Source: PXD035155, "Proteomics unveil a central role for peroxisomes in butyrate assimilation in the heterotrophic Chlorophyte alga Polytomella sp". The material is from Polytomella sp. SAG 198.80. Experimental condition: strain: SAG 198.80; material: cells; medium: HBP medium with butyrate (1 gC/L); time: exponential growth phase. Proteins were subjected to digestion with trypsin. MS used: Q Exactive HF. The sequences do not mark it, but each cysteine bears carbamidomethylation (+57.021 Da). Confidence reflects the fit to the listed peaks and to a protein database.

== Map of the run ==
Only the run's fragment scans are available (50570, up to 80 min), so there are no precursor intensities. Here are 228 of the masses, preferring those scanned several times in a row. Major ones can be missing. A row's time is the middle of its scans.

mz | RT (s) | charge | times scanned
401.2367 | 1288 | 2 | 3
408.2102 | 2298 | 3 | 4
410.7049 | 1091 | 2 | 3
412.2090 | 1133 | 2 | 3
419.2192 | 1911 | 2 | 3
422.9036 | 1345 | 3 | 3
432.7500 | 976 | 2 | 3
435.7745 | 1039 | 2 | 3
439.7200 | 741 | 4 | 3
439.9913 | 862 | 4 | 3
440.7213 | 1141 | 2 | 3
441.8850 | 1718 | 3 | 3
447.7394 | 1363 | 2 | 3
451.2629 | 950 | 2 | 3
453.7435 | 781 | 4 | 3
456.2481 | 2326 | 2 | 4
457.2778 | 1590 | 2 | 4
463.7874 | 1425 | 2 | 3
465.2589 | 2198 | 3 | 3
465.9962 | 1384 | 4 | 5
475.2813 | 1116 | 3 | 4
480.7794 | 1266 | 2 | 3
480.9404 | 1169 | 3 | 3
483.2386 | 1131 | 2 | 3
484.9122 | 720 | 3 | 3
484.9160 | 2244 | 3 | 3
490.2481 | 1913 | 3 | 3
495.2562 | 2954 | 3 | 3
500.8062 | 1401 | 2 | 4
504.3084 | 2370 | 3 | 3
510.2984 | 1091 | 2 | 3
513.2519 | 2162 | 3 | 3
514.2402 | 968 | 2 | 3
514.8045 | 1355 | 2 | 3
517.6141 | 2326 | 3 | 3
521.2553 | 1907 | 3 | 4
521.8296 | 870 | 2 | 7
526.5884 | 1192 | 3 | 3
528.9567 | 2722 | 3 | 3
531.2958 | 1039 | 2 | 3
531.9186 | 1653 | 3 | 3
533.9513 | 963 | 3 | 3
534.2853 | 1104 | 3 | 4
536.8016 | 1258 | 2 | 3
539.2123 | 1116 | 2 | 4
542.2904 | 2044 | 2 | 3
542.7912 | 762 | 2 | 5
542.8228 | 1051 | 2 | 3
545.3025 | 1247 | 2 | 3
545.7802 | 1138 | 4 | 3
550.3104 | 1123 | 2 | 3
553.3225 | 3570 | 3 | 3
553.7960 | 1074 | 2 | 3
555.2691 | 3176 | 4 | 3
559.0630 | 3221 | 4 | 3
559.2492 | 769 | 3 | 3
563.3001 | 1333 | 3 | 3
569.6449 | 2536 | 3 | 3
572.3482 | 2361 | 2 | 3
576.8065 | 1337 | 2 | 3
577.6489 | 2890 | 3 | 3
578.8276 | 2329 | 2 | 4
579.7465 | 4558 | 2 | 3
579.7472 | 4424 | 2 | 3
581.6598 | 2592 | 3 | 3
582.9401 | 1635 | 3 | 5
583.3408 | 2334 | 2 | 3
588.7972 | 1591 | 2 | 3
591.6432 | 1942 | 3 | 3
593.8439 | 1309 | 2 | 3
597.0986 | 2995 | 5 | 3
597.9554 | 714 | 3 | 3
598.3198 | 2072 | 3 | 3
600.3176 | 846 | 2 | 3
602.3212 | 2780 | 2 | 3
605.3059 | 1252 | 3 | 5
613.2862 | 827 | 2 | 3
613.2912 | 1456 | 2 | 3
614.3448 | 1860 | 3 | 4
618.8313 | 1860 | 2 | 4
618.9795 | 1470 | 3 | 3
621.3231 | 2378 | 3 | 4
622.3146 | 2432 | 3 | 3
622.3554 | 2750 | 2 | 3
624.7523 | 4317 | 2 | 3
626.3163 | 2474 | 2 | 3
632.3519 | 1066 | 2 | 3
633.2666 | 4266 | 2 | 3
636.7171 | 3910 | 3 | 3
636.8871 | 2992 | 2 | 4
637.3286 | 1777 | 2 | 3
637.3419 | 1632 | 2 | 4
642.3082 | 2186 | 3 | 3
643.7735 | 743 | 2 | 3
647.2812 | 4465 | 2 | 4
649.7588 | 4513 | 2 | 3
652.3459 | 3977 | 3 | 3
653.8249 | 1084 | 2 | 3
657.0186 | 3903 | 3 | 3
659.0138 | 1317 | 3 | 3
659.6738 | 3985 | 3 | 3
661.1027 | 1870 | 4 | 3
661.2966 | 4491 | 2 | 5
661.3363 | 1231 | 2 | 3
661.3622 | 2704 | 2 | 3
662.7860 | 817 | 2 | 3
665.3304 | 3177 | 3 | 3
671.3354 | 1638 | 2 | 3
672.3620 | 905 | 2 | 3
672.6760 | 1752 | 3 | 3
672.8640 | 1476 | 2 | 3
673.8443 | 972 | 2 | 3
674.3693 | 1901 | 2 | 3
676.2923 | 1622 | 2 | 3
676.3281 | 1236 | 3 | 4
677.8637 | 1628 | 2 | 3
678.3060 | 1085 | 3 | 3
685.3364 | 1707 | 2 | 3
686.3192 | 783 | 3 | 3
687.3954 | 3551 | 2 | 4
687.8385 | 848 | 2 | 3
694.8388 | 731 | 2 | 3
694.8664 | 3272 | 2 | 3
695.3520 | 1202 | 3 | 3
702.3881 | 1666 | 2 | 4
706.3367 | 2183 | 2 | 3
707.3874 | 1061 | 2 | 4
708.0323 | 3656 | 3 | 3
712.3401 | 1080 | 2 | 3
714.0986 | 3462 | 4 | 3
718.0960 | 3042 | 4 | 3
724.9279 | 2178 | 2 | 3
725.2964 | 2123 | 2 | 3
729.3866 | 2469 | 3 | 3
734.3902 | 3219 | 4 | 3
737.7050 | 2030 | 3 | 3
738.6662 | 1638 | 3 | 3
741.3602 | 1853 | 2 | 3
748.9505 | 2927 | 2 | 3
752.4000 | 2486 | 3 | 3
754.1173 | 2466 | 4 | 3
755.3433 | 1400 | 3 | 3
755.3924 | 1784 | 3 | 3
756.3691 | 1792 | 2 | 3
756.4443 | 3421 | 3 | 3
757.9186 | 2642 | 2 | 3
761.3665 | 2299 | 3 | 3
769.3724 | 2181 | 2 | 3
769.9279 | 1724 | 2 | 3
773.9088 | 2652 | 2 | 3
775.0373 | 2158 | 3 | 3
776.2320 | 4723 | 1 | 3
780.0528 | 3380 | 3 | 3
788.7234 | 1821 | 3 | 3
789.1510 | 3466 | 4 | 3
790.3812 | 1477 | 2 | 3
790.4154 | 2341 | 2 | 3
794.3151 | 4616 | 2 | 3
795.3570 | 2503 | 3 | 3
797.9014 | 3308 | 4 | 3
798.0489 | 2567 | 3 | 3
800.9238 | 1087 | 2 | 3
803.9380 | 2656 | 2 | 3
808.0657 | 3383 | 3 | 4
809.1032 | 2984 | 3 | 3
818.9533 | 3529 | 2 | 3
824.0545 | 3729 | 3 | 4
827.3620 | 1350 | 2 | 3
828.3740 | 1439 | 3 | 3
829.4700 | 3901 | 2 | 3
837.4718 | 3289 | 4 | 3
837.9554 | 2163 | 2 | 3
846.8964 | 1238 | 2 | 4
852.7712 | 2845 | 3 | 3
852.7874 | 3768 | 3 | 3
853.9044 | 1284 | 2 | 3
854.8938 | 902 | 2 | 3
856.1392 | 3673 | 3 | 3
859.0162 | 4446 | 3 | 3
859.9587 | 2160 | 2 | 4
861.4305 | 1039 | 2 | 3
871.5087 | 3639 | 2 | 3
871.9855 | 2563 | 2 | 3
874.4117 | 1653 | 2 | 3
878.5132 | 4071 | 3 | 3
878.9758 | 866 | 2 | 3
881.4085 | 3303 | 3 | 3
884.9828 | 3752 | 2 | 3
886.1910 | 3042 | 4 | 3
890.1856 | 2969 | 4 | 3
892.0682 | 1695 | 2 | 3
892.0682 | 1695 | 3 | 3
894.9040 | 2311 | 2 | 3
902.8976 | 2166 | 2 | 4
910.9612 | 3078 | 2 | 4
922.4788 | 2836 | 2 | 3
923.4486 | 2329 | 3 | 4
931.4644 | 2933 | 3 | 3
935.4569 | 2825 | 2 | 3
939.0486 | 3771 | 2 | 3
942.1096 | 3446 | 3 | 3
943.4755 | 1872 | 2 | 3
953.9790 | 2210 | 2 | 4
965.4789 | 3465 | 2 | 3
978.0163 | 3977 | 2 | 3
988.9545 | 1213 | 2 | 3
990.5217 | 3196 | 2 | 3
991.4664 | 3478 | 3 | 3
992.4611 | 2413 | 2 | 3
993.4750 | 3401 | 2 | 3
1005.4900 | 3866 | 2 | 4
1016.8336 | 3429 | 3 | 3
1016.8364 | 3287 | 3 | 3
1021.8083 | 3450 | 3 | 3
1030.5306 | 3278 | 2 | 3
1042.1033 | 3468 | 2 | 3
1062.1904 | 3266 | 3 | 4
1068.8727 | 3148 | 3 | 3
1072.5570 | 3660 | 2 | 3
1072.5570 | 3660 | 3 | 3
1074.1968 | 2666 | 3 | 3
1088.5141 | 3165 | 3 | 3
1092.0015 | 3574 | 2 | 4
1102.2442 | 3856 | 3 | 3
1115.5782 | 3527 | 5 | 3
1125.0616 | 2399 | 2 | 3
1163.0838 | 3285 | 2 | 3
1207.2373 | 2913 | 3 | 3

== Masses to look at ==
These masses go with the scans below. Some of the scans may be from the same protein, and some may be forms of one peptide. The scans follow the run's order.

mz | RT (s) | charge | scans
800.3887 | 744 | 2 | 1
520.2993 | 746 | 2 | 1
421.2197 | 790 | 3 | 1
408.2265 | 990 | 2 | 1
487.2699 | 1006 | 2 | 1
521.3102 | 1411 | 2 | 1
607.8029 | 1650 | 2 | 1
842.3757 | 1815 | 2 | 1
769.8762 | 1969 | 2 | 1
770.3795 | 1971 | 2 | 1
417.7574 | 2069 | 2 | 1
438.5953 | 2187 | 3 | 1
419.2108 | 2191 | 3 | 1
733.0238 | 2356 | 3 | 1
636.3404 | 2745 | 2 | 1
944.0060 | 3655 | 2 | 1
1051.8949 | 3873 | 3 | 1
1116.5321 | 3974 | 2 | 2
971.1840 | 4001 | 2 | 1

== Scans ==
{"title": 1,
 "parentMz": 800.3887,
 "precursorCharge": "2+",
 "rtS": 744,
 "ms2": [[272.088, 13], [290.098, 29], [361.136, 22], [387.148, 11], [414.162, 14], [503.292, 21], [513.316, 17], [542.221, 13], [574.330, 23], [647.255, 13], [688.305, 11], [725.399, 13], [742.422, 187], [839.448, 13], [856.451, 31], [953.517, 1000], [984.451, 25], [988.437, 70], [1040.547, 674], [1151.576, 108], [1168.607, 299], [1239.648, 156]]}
What each peak is:
mz,ion
503.292,y5
574.330,y6 +A
742.422,y8 +PA
953.517,y10 +PN
1040.547,y11 +S
1168.607,y12 +Q
1239.648,y13 +A
290.098,b3 +SSD
361.136,b4 +A
725.399,y8-NH3
1151.576,y12-NH3
272.088,b3-H2O
414.162,b5-H2O
542.221,b6-H2O
Peptide call: SSDAAQSPNPAAASGIR (99%)
From: Serine/threonine-protein phosphatase (PPAR00522_LOCUS13700, A0A7S0V3D6, Polytomella parva)

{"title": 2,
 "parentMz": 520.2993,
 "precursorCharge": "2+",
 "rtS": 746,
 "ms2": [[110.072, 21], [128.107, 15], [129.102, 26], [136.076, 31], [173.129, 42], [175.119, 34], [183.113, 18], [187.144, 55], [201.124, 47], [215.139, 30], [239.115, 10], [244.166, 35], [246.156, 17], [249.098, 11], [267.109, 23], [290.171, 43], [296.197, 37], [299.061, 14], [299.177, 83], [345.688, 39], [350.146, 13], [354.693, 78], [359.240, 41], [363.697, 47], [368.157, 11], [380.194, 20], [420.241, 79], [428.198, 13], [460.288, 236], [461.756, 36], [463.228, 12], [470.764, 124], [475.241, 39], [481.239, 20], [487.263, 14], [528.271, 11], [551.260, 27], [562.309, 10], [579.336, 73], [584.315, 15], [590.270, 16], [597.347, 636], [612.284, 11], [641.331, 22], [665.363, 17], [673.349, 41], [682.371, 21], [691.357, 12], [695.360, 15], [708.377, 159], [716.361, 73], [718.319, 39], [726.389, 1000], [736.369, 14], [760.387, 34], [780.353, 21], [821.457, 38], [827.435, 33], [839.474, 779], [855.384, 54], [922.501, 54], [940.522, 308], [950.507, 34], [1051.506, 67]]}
What each peak is:
mz,ion
175.119,y1 +R
246.156,y2 +A
487.263,y5 +GPS
584.315,y6 +P
641.331,y7 +G
827.435,y9 +VS
940.522,y10 +L
470.764,y10++
461.756,y10-H2O++
Peptide call: VLVSGPGPSAR (90%)
From: Serine/threonine-protein phosphatase (PPAR00522_LOCUS13700, A0A7S0V3D6, Polytomella parva)

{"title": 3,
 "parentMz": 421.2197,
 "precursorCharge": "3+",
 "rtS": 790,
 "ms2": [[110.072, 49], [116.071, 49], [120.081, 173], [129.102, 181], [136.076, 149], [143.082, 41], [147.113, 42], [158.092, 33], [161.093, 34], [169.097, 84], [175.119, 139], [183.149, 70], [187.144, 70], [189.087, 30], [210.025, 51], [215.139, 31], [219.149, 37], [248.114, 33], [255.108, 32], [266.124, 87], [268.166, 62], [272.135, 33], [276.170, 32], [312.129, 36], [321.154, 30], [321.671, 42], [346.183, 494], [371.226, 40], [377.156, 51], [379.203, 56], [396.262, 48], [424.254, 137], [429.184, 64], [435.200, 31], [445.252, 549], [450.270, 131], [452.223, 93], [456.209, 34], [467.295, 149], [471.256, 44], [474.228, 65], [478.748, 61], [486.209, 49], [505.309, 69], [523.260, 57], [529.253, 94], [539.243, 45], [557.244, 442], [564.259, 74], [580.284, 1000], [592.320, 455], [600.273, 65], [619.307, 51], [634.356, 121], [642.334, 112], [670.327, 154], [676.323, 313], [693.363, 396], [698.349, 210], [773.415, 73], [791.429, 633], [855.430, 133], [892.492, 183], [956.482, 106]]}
What each peak is:
mz,ion
175.119,y1 +R
346.183,y3 +GN
445.252,y4 +V
592.320,y5 +F
429.184,b3 +YQH
486.209,b4 +G
557.244,b5 +A
670.327,b6 +I
158.092,y1-NH3
272.135,y2-NH3
529.253,a5
642.334,a6
266.124,HGA internal
110.072,imm(H)
120.081,imm(F)
136.076,imm(Y)
Peptide call: YQHGAIFVGNR (99%)
From: Serine/threonine-protein phosphatase (PPAR00522_LOCUS13700, A0A7S0V3D6, Polytomella parva)

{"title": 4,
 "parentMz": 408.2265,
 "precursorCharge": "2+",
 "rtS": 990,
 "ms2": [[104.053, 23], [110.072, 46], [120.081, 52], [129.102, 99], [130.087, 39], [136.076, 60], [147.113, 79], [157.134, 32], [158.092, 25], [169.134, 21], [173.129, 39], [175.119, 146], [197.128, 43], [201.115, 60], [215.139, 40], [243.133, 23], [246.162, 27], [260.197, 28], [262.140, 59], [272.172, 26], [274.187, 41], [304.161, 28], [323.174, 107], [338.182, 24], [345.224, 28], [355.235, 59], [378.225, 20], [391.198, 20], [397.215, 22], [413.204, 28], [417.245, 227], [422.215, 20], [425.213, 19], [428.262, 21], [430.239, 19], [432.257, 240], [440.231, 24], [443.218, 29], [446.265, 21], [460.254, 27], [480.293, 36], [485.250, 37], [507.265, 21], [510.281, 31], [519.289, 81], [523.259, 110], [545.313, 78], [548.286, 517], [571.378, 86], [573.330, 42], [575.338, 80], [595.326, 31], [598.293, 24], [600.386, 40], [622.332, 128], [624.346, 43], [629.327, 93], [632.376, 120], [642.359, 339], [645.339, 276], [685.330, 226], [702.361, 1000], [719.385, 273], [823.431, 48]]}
What each peak is:
mz,ion
175.119,y1 +R
304.161,y2 +E
417.245,y3 +L
548.286,y4 +M
645.339,y5 +P
323.174,y5++
702.361,y6 +G
158.092,y1-NH3
685.330,y6-NH3
215.139,LE-CO internal
243.133,LE internal
104.053,imm(M)
Peptide call: IGPMLER (99%)
From: 5'-nucleotidase (PPAR00522_LOCUS22705, A0A7S0YRY2, Polytomella parva)

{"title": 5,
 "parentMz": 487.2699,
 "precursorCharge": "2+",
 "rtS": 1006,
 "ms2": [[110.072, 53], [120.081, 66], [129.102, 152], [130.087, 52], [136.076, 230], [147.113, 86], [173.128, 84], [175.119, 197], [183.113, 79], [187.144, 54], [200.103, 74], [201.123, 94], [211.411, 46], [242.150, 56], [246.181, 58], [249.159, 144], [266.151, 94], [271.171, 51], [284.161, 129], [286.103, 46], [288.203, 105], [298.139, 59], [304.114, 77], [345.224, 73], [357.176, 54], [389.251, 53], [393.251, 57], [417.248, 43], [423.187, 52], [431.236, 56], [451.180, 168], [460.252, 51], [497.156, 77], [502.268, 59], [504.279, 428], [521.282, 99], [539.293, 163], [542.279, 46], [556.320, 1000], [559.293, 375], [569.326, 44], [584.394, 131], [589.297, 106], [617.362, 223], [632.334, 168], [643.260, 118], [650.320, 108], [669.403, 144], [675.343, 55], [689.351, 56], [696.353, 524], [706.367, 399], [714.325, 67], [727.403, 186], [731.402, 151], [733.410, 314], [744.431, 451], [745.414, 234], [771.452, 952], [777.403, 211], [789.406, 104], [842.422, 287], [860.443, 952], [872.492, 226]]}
What each peak is:
mz,ion
175.119,y1 +R
288.203,y2 +L
417.248,y3 +E
504.279,y4 +S
617.362,y5 +I
745.414,y6 +Q
860.443,y7 +D
357.176,b3 +IDQ
727.403,y6-H2O
842.422,y7-H2O
539.293,b5-H2O
201.123,a2
Peptide call: IDQISELR (99%)
From: Serine/threonine-protein phosphatase (PPAR00522_LOCUS13700, A0A7S0V3D6, Polytomella parva)

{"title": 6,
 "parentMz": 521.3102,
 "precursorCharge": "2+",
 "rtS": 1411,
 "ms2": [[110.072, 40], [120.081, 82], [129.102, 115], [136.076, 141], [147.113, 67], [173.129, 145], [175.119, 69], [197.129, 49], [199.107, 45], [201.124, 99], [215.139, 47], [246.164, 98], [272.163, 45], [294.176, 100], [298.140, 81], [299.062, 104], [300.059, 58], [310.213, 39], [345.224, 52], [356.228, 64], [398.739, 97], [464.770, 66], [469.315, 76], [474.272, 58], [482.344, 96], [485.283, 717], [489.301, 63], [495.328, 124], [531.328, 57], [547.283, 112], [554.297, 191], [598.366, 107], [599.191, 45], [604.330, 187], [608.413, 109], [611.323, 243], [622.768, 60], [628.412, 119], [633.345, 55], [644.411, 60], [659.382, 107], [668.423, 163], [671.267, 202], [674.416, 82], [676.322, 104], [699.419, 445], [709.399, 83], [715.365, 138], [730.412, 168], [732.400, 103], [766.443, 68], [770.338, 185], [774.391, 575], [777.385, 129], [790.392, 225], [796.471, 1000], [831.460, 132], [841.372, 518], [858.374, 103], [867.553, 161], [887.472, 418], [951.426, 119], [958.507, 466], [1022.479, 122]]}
What each peak is:
mz,ion
147.113,y1 +K
633.345,y6
732.400,y7 +V
831.460,y8 +V
464.770,y9++ +P
310.213,b3 +IPV
129.102,y1-H2O
201.124,y2-NH3
356.228,y4-H2O
Peptide call: IPVVCVVGAK (90%)
From: threonine--tRNA ligase (PPAR00522_LOCUS16478, A0A7S0V9I7, Polytomella parva)
Probable second peptide in the scan: SGSTGPLAIYHEGLR (3+, m/z 519.94): y1 175.119, y3 345.224, y5 611.323, y6 774.391, y7 887.472, y8 958.507

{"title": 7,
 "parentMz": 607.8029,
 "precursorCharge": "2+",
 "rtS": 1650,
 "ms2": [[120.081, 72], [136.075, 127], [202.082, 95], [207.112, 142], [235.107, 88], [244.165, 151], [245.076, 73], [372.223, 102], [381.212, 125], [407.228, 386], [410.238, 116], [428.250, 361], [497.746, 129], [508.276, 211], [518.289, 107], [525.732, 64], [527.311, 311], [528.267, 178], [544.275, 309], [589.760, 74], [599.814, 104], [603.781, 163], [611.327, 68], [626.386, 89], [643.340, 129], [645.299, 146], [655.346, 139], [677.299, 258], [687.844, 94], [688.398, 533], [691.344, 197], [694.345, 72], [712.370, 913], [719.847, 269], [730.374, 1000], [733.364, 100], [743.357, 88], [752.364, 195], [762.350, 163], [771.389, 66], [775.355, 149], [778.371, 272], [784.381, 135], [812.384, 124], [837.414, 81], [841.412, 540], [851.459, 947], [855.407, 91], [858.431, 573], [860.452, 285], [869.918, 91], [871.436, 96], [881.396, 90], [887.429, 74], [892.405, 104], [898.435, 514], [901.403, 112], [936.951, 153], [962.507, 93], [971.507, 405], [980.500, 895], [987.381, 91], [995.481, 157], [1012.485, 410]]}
What each peak is:
mz,ion
518.289,y4
688.398,y6 +GL
851.459,y7 +Y
980.500,y8 +E
235.107,b2 +AY
372.223,y3-NH3
207.112,a2
136.075,imm(Y)
Peptide call: AYEYGLETLR (90%)
From: 5'-nucleotidase (PPAR00522_LOCUS22705, A0A7S0YRY2, Polytomella parva)

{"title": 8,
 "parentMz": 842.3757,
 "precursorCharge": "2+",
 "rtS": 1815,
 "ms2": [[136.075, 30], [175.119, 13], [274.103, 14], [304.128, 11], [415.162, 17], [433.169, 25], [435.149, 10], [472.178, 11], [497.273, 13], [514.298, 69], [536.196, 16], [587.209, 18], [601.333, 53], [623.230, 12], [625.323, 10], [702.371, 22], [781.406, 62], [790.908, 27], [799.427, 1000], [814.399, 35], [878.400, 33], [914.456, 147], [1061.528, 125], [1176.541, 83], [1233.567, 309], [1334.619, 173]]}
What each peak is:
mz,ion
175.119,y1 +R
514.298,y4 +PLE
601.333,y5 +S
702.371,y6 +T
799.427,y7 +P
914.456,y8 +D
1061.528,y9 +F
1176.541,y10 +D
1233.567,y11 +G
1334.619,y12 +T
623.230,b6
497.273,y4-NH3
433.169,b4-H2O
274.103,TGD internal
435.149,GDFD internal
136.075,imm(Y)
Peptide call: EGYTGDFDPTSPLER (99%)
From: Large ribosomal subunit protein mL45 (PPAR00522_LOCUS14007, A0A7S0YJB0, Polytomella parva)

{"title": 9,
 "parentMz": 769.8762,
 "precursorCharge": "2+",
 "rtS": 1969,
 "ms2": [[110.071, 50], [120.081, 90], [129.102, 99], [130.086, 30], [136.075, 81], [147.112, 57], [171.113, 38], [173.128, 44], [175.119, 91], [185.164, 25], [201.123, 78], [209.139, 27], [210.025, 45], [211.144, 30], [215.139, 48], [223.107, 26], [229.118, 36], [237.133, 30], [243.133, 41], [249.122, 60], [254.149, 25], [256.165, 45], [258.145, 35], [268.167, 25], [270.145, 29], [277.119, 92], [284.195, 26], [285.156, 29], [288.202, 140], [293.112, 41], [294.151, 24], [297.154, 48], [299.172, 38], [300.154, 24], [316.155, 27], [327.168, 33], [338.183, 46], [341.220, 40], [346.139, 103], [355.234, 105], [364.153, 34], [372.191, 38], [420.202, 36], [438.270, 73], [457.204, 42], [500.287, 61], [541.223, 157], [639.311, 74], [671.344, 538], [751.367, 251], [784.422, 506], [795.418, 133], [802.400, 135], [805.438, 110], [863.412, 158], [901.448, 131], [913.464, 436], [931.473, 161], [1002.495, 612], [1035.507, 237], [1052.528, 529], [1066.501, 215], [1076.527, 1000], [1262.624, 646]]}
What each peak is:
mz,ion
175.119,y1 +R
288.202,y2 +L
500.287,y4 +PD
671.344,y6 +GN
784.422,y7 +I
913.464,y8 +E
1076.527,y9 +Y
1262.624,y11 +SV
277.119,b2 +FE
364.153,b3 +S
327.168,y6-H2O++
346.139,b3-H2O
249.122,a2
171.113,IG internal
201.123,DL-CO internal
215.139,EI-CO internal
229.118,DL internal
243.133,EI internal
285.156,IGN internal
293.112,YE internal
300.154,EIG internal
120.081,imm(F)
136.075,imm(Y)
Peptide call: FESVYEIGNPDLR (99%)
From: AAA+ ATPase domain-containing protein (PPAR00522_LOCUS8102, A0A7S0YED2, Polytomella parva)

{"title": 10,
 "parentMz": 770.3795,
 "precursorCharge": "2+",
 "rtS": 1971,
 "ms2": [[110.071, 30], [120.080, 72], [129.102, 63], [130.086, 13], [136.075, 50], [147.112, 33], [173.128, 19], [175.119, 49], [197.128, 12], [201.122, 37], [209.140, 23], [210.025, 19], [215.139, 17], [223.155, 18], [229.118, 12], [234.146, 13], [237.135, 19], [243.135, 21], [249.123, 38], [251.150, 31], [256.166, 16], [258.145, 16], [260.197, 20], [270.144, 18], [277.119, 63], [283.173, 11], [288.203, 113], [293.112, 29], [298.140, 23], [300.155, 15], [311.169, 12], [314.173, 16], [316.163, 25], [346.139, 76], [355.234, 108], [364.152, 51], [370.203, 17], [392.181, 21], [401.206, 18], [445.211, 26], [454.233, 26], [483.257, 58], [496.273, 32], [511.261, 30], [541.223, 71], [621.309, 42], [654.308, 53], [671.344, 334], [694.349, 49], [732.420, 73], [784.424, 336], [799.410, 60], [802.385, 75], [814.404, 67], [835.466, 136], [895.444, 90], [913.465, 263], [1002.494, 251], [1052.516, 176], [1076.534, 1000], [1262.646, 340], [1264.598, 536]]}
What each peak is:
mz,ion
175.119,y1 +R
288.203,y2 +L
671.344,y6
784.424,y7 +I
913.465,y8 +E
1076.534,y9 +Y
1262.646,y11 +SV
277.119,b2 +FE
364.152,b3 +S
483.257,y4-NH3
654.308,y6-NH3
346.139,b3-H2O
445.211,b4-H2O
249.123,a2
201.122,DL-CO internal
215.139,EI-CO internal
229.118,DL internal
243.135,EI internal
293.112,YE internal
300.155,EIG internal
392.181,VYE internal
120.080,imm(F)
136.075,imm(Y)
Peptide call: FESVYEIGNPDLR as its M+1 isotope (99%)
From: AAA+ ATPase domain-containing protein (PPAR00522_LOCUS8102, A0A7S0YED2, Polytomella parva)

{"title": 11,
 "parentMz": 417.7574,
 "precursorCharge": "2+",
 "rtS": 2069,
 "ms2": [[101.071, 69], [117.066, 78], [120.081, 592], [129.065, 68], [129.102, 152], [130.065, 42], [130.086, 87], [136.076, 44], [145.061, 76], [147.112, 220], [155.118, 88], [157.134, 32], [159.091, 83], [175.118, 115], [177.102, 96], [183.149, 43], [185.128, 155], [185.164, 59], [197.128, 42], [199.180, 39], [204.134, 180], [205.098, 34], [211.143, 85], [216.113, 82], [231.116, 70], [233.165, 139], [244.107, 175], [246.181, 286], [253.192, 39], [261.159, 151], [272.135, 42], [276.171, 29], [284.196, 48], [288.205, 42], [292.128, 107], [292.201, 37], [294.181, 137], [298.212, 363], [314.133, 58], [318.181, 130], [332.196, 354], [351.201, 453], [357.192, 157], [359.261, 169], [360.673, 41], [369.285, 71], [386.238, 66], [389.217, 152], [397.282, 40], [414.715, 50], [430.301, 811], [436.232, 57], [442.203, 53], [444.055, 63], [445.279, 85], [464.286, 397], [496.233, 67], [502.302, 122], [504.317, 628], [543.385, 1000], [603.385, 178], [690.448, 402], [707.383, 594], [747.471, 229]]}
What each peak is:
mz,ion
147.112,y1 +K
246.181,y2 +V
359.261,y3 +L
430.301,y4 +A
543.385,y5 +L
690.448,y6 +F
747.471,y7 +G
145.061,b2 +SG
292.128,b3 +F
129.102,y1-H2O
130.086,y1-NH3
117.066,a2
284.196,ALV internal
298.212,LAL internal
318.181,GFL internal
332.196,FLA internal
389.217,GFLA internal
397.282,LALV internal
445.279,FLAL internal
120.081,imm(F)
Peptide call: SGFLALVK (99%)
From: Ribosomal protein L2 C-terminal domain-containing protein (PPAR00522_LOCUS12827, A0A7S0V433, Polytomella parva)

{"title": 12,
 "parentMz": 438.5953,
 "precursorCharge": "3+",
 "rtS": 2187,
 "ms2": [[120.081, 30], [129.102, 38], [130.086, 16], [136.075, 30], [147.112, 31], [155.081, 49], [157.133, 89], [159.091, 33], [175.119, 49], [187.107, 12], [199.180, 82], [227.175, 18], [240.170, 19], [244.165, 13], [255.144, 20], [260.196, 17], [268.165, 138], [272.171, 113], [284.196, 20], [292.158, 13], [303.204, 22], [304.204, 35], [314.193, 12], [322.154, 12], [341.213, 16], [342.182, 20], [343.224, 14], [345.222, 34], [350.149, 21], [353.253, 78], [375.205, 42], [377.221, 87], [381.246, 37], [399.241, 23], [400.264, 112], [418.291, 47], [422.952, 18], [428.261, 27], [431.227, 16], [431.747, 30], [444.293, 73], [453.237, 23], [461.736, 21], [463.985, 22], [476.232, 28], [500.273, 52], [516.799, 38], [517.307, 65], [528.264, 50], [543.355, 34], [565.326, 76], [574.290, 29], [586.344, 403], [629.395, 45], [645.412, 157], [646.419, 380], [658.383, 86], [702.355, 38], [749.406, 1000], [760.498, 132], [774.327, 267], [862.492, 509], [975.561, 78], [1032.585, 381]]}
What each peak is:
mz,ion
175.119,y1 +R
272.171,y2 +P
400.264,y3 +K
586.344,y4 +W
749.406,y5 +Y
375.205,y5++
862.492,y6 +I
431.747,y6++
975.561,y7 +L
1032.585,y8 +G
516.799,y8++
565.326,y9++ +P
377.221,y9+++
255.144,y2-NH3
157.133,a2
155.081,PG internal
199.180,LI-CO internal
227.175,LI internal
268.165,IPG internal
284.196,GLI internal
322.154,YW-CO internal
350.149,YW internal
381.246,IPGL internal
136.075,imm(Y)
159.091,imm(W)
Peptide call: AIPGLIYWKPR (99%)
From: Ribosomal protein L2 C-terminal domain-containing protein (PPAR00522_LOCUS12827, A0A7S0V433, Polytomella parva)
Probable second peptide in the scan: RGGAWMDVVLGR (3+, m/z 439.57): y3 345.222, y4 444.293, b5 528.264, y5 543.355, y6 658.383, b7 774.327

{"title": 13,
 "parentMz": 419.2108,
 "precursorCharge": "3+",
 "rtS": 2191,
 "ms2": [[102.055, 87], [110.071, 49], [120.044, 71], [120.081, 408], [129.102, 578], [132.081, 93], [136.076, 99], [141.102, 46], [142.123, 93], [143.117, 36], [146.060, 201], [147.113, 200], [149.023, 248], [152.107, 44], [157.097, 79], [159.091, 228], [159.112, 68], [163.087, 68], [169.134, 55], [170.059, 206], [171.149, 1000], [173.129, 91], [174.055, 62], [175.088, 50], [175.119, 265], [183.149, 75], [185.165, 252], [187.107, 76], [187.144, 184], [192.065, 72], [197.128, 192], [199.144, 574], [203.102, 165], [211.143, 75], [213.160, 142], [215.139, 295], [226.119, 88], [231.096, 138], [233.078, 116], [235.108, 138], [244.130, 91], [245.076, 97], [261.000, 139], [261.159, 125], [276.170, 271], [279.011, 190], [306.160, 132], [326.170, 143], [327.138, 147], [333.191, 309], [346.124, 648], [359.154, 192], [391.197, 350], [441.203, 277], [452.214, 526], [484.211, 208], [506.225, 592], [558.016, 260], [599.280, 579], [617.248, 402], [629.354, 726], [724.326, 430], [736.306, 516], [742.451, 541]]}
What each peak is: no ion series assigned
Peptide call: no peptide assigned

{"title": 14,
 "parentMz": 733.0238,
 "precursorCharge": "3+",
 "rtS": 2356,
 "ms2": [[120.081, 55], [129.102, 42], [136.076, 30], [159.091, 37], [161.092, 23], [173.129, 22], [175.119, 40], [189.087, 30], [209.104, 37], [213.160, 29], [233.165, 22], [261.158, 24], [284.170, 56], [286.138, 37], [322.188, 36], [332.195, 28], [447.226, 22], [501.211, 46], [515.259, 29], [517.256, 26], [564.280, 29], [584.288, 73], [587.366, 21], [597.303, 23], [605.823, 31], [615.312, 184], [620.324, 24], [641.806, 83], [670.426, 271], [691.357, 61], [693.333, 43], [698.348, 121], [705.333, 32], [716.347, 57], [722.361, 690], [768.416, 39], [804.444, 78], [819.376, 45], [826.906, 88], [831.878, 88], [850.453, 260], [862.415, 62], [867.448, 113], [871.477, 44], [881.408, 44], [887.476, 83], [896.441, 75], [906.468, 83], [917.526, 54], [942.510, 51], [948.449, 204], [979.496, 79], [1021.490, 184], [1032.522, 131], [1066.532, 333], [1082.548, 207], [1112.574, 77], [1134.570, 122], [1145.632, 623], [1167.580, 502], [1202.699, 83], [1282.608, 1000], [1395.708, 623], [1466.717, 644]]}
What each peak is:
mz,ion
175.119,y1 +R
722.361,y5
850.453,y6 +K
979.496,y7 +E
1066.532,y8 +S
1167.580,y9 +T
584.288,y9++
1282.608,y10 +D
641.806,y10++
698.348,y11++ +L
1466.717,y12 +A
826.906,y13++ +W
862.415,y14++ +A
948.449,y16++ +GD
189.087,b2 +ST
705.333,y5-NH3
161.092,a2
286.138,LGD internal
136.076,imm(Y)
159.091,imm(W)
Peptide call: STLGDAWALDTSEKPYTWR (99%)
From: Serine/threonine-protein phosphatase (PPAR00522_LOCUS13700, A0A7S0V3D6, Polytomella parva)

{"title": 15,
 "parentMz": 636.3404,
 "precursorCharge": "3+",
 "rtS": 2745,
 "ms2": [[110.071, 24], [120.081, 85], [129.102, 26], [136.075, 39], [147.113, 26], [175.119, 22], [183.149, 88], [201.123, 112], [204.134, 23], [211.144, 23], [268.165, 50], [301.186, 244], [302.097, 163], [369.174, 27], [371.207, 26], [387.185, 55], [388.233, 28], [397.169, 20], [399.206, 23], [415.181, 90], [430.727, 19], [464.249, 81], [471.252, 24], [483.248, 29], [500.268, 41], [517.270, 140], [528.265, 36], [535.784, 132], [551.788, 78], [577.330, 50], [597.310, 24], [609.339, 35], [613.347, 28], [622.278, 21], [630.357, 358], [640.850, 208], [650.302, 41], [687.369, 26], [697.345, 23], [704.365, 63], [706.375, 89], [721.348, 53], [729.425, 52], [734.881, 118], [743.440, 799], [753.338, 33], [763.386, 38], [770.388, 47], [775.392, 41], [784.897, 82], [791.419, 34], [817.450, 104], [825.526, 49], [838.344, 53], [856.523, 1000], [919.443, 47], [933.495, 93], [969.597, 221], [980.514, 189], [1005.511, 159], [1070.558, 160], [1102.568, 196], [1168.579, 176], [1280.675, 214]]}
What each peak is:
mz,ion
147.113,y1 +K
204.134,y2 +G
301.186,y3 +P
464.249,y4 +Y
577.330,y5 +L
706.375,y6 +E
933.495,y8 +NL
1070.558,y9 +H
535.784,y9++
640.850,y11++ +PI
734.881,y13++ +GM
791.419,y14++ +I
129.102,y1-H2O
201.123,a2
268.165,PIG internal
399.206,PIGM internal
609.339,PIGMPI internal
704.365,PIHNLE internal
110.071,imm(H)
136.075,imm(Y)
Peptide call: DIPIGMPIHNLELYPGK (99%)
From: Ribosomal protein L2 C-terminal domain-containing protein (PPAR00522_LOCUS12827, A0A7S0V433, Polytomella parva)

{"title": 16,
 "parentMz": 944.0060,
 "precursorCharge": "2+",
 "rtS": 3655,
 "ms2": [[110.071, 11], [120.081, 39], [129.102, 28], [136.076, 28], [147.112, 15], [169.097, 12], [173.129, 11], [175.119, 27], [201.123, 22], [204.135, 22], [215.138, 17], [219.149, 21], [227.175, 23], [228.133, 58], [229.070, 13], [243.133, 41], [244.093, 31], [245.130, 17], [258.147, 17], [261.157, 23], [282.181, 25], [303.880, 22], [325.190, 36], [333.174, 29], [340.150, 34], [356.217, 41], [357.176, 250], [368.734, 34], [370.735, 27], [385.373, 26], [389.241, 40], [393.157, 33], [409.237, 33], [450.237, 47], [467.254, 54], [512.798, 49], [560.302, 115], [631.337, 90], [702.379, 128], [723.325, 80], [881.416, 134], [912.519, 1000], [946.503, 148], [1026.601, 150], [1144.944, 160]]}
What each peak is:
mz,ion
147.112,y1 +K
204.135,y2 +G
333.174,y3 +E
560.302,y5 +NI
631.337,y6 +A
702.379,y7 +A
912.519,y9 +PL
228.133,b2 +IN
357.176,b3 +E
129.102,y1-H2O
340.150,b3-NH3
215.138,EL-CO internal
243.133,EL internal
244.093,NE internal
245.130,ML internal
261.157,LF internal
282.181,PLA internal
393.157,FNM internal
120.081,imm(F)
Peptide call: INELFNMLPLAANIEGK (99%)
From: Serine/threonine-protein phosphatase (PPAR00522_LOCUS13700, A0A7S0V3D6, Polytomella parva)

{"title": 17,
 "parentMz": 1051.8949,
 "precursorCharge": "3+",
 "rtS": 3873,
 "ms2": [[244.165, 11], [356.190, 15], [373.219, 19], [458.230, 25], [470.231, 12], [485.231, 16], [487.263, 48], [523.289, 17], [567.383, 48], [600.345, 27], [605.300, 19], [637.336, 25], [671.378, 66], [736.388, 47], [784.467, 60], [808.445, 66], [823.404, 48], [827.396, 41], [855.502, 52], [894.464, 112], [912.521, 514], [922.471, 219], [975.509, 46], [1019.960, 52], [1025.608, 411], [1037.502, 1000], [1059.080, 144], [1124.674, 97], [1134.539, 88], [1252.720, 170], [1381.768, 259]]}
What each peak is:
mz,ion
373.219,y3 +PTR
487.263,y4 +N
600.345,y5 +I
671.378,y6 +A
784.467,y7 +I
855.502,y8 +A
912.521,y9 +G
1025.608,y10 +L
1124.674,y11 +V
1252.720,y12 +Q
1381.768,y13 +E
1059.080,y20++
458.230,b4
605.300,b5 +F
823.404,b7 +AF
922.471,b8 +V
1037.502,b9 +D
1134.539,b10 +P
356.190,y3-NH3
470.231,y4-NH3
Peptide call: SRVDFAFVDPPTLNNVEQVLGAIAINPTR (99%)
From: Large ribosomal subunit protein mL45 (PPAR00522_LOCUS14007, A0A7S0YJB0, Polytomella parva)

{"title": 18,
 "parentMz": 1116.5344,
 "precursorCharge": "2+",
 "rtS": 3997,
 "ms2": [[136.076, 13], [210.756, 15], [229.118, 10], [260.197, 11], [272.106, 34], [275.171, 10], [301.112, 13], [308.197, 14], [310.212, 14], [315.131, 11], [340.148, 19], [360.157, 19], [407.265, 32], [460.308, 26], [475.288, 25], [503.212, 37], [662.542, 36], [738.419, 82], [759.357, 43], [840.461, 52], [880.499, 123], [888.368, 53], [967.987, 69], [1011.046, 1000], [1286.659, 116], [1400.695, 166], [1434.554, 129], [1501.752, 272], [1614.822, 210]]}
What each peak is: no ion series assigned
Peptide call: no reliable match

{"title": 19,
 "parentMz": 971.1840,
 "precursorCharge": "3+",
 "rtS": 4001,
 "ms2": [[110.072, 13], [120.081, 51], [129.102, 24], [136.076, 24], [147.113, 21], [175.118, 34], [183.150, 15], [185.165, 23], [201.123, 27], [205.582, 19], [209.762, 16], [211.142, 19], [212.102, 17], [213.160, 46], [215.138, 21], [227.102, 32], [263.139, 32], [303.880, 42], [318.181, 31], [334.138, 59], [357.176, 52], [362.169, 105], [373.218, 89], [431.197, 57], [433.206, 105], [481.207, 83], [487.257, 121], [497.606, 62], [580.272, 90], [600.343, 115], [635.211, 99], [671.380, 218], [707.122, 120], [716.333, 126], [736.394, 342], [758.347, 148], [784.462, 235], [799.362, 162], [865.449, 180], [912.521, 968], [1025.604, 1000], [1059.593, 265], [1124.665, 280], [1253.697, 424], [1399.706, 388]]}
What each peak is:
mz,ion
175.118,y1 +R
373.218,y3 +PT
487.257,y4 +N
600.343,y5 +I
671.380,y6 +A
784.462,y7 +I
912.521,y9 +GA
1025.604,y10 +L
1124.665,y11 +V
362.169,b3 +VDF
433.206,b4 +A
580.272,b5 +F
185.165,VL-CO internal
212.102,NP internal
213.160,VL internal
215.138,TL internal
318.181,AFV internal
334.138,DFA internal
357.176,VEQ internal
481.207,DFAF internal
120.081,imm(F)
Peptide call: VDFAFVDPPTLNNVEQVLGAIAINPTR as its M+1 isotope (45%); VDFAFVDPPTLNN[Deamidated]VEQVLGAIAINPTR (25%); VDFAFVDPPTLN[Deamidated]NVEQVLGAIAINPTR (15%); VDFAFVDPPTLNNVEQ[Deamidated]VLGAIAINPTR (5%)
From: Large ribosomal subunit protein mL45 (PPAR00522_LOCUS14007, A0A7S0YJB0, Polytomella parva)

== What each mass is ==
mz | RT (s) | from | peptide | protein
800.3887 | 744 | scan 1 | SSDAAQSPNPAAASGIR | Serine/threonine-protein phosphatase (A0A7S0V3D6)
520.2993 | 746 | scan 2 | VLVSGPGPSAR | Serine/threonine-protein phosphatase (A0A7S0V3D6)
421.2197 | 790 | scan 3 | YQHGAIFVGNR | Serine/threonine-protein phosphatase (A0A7S0V3D6)
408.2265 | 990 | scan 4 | IGPMLER | 5'-nucleotidase (A0A7S0YRY2)
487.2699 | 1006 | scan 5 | IDQISELR | Serine/threonine-protein phosphatase (A0A7S0V3D6)
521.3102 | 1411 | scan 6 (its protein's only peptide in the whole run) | IPVVCVVGAK | threonine--tRNA ligase (A0A7S0V9I7) (rests on one peptide)
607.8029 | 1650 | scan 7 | AYEYGLETLR | 5'-nucleotidase (A0A7S0YRY2)
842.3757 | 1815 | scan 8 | EGYTGDFDPTSPLER | Large ribosomal subunit protein mL45 (A0A7S0YJB0)
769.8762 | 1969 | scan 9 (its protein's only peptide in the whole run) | FESVYEIGNPDLR | AAA+ ATPase domain-containing protein (A0A7S0YED2) (rests on one peptide)
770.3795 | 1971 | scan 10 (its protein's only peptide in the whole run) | FESVYEIGNPDLR as its M+1 isotope | AAA+ ATPase domain-containing protein (A0A7S0YED2) (rests on one peptide)
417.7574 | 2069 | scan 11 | SGFLALVK | Ribosomal protein L2 C-terminal domain-containing protein (A0A7S0V433)
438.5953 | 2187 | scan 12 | AIPGLIYWKPR | Ribosomal protein L2 C-terminal domain-containing protein (A0A7S0V433)
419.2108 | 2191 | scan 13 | unlabelled | -
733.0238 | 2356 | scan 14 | STLGDAWALDTSEKPYTWR | Serine/threonine-protein phosphatase (A0A7S0V3D6)
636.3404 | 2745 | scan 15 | DIPIGMPIHNLELYPGK | Ribosomal protein L2 C-terminal domain-containing protein (A0A7S0V433)
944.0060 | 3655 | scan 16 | INELFNMLPLAANIEGK | Serine/threonine-protein phosphatase (A0A7S0V3D6)
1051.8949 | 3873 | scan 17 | SRVDFAFVDPPTLNNVEQVLGAIAINPTR | Large ribosomal subunit protein mL45 (A0A7S0YJB0)
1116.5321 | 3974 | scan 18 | unlabelled | -
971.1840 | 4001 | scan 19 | VDFAFVDPPTLNNVEQVLGAIAINPTR as its M+1 isotope (uncertain) | Large ribosomal subunit protein mL45 (A0A7S0YJB0)

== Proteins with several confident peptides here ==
- Scans 1, 2, 3, 5, 14 and 16: 6 peptides of Serine/threonine-protein phosphatase (PPAR00522_LOCUS13700, A0A7S0V3D6, Polytomella parva). These scans cover residues 62-78, 153-163, 186-204, 270-280, 705-721 and 736-743 of its 909 residues.
- Scans 4 and 7: 2 peptides of 5'-nucleotidase (PPAR00522_LOCUS22705, A0A7S0YRY2, Polytomella parva). These scans cover residues 226-235 and 603-609 of its 714 residues.
- Scans 8, 17 and 19: 3 peptides of Large ribosomal subunit protein mL45 (PPAR00522_LOCUS14007, A0A7S0YJB0, Polytomella parva). These scans cover residues 102-116 and 191-219 of its 308 residues.
- Scans 11, 12 and 15: 3 peptides of Ribosomal protein L2 C-terminal domain-containing protein (PPAR00522_LOCUS12827, A0A7S0V433, Polytomella parva). These scans cover residues 68-78, 160-167 and 210-226 of its 382 residues.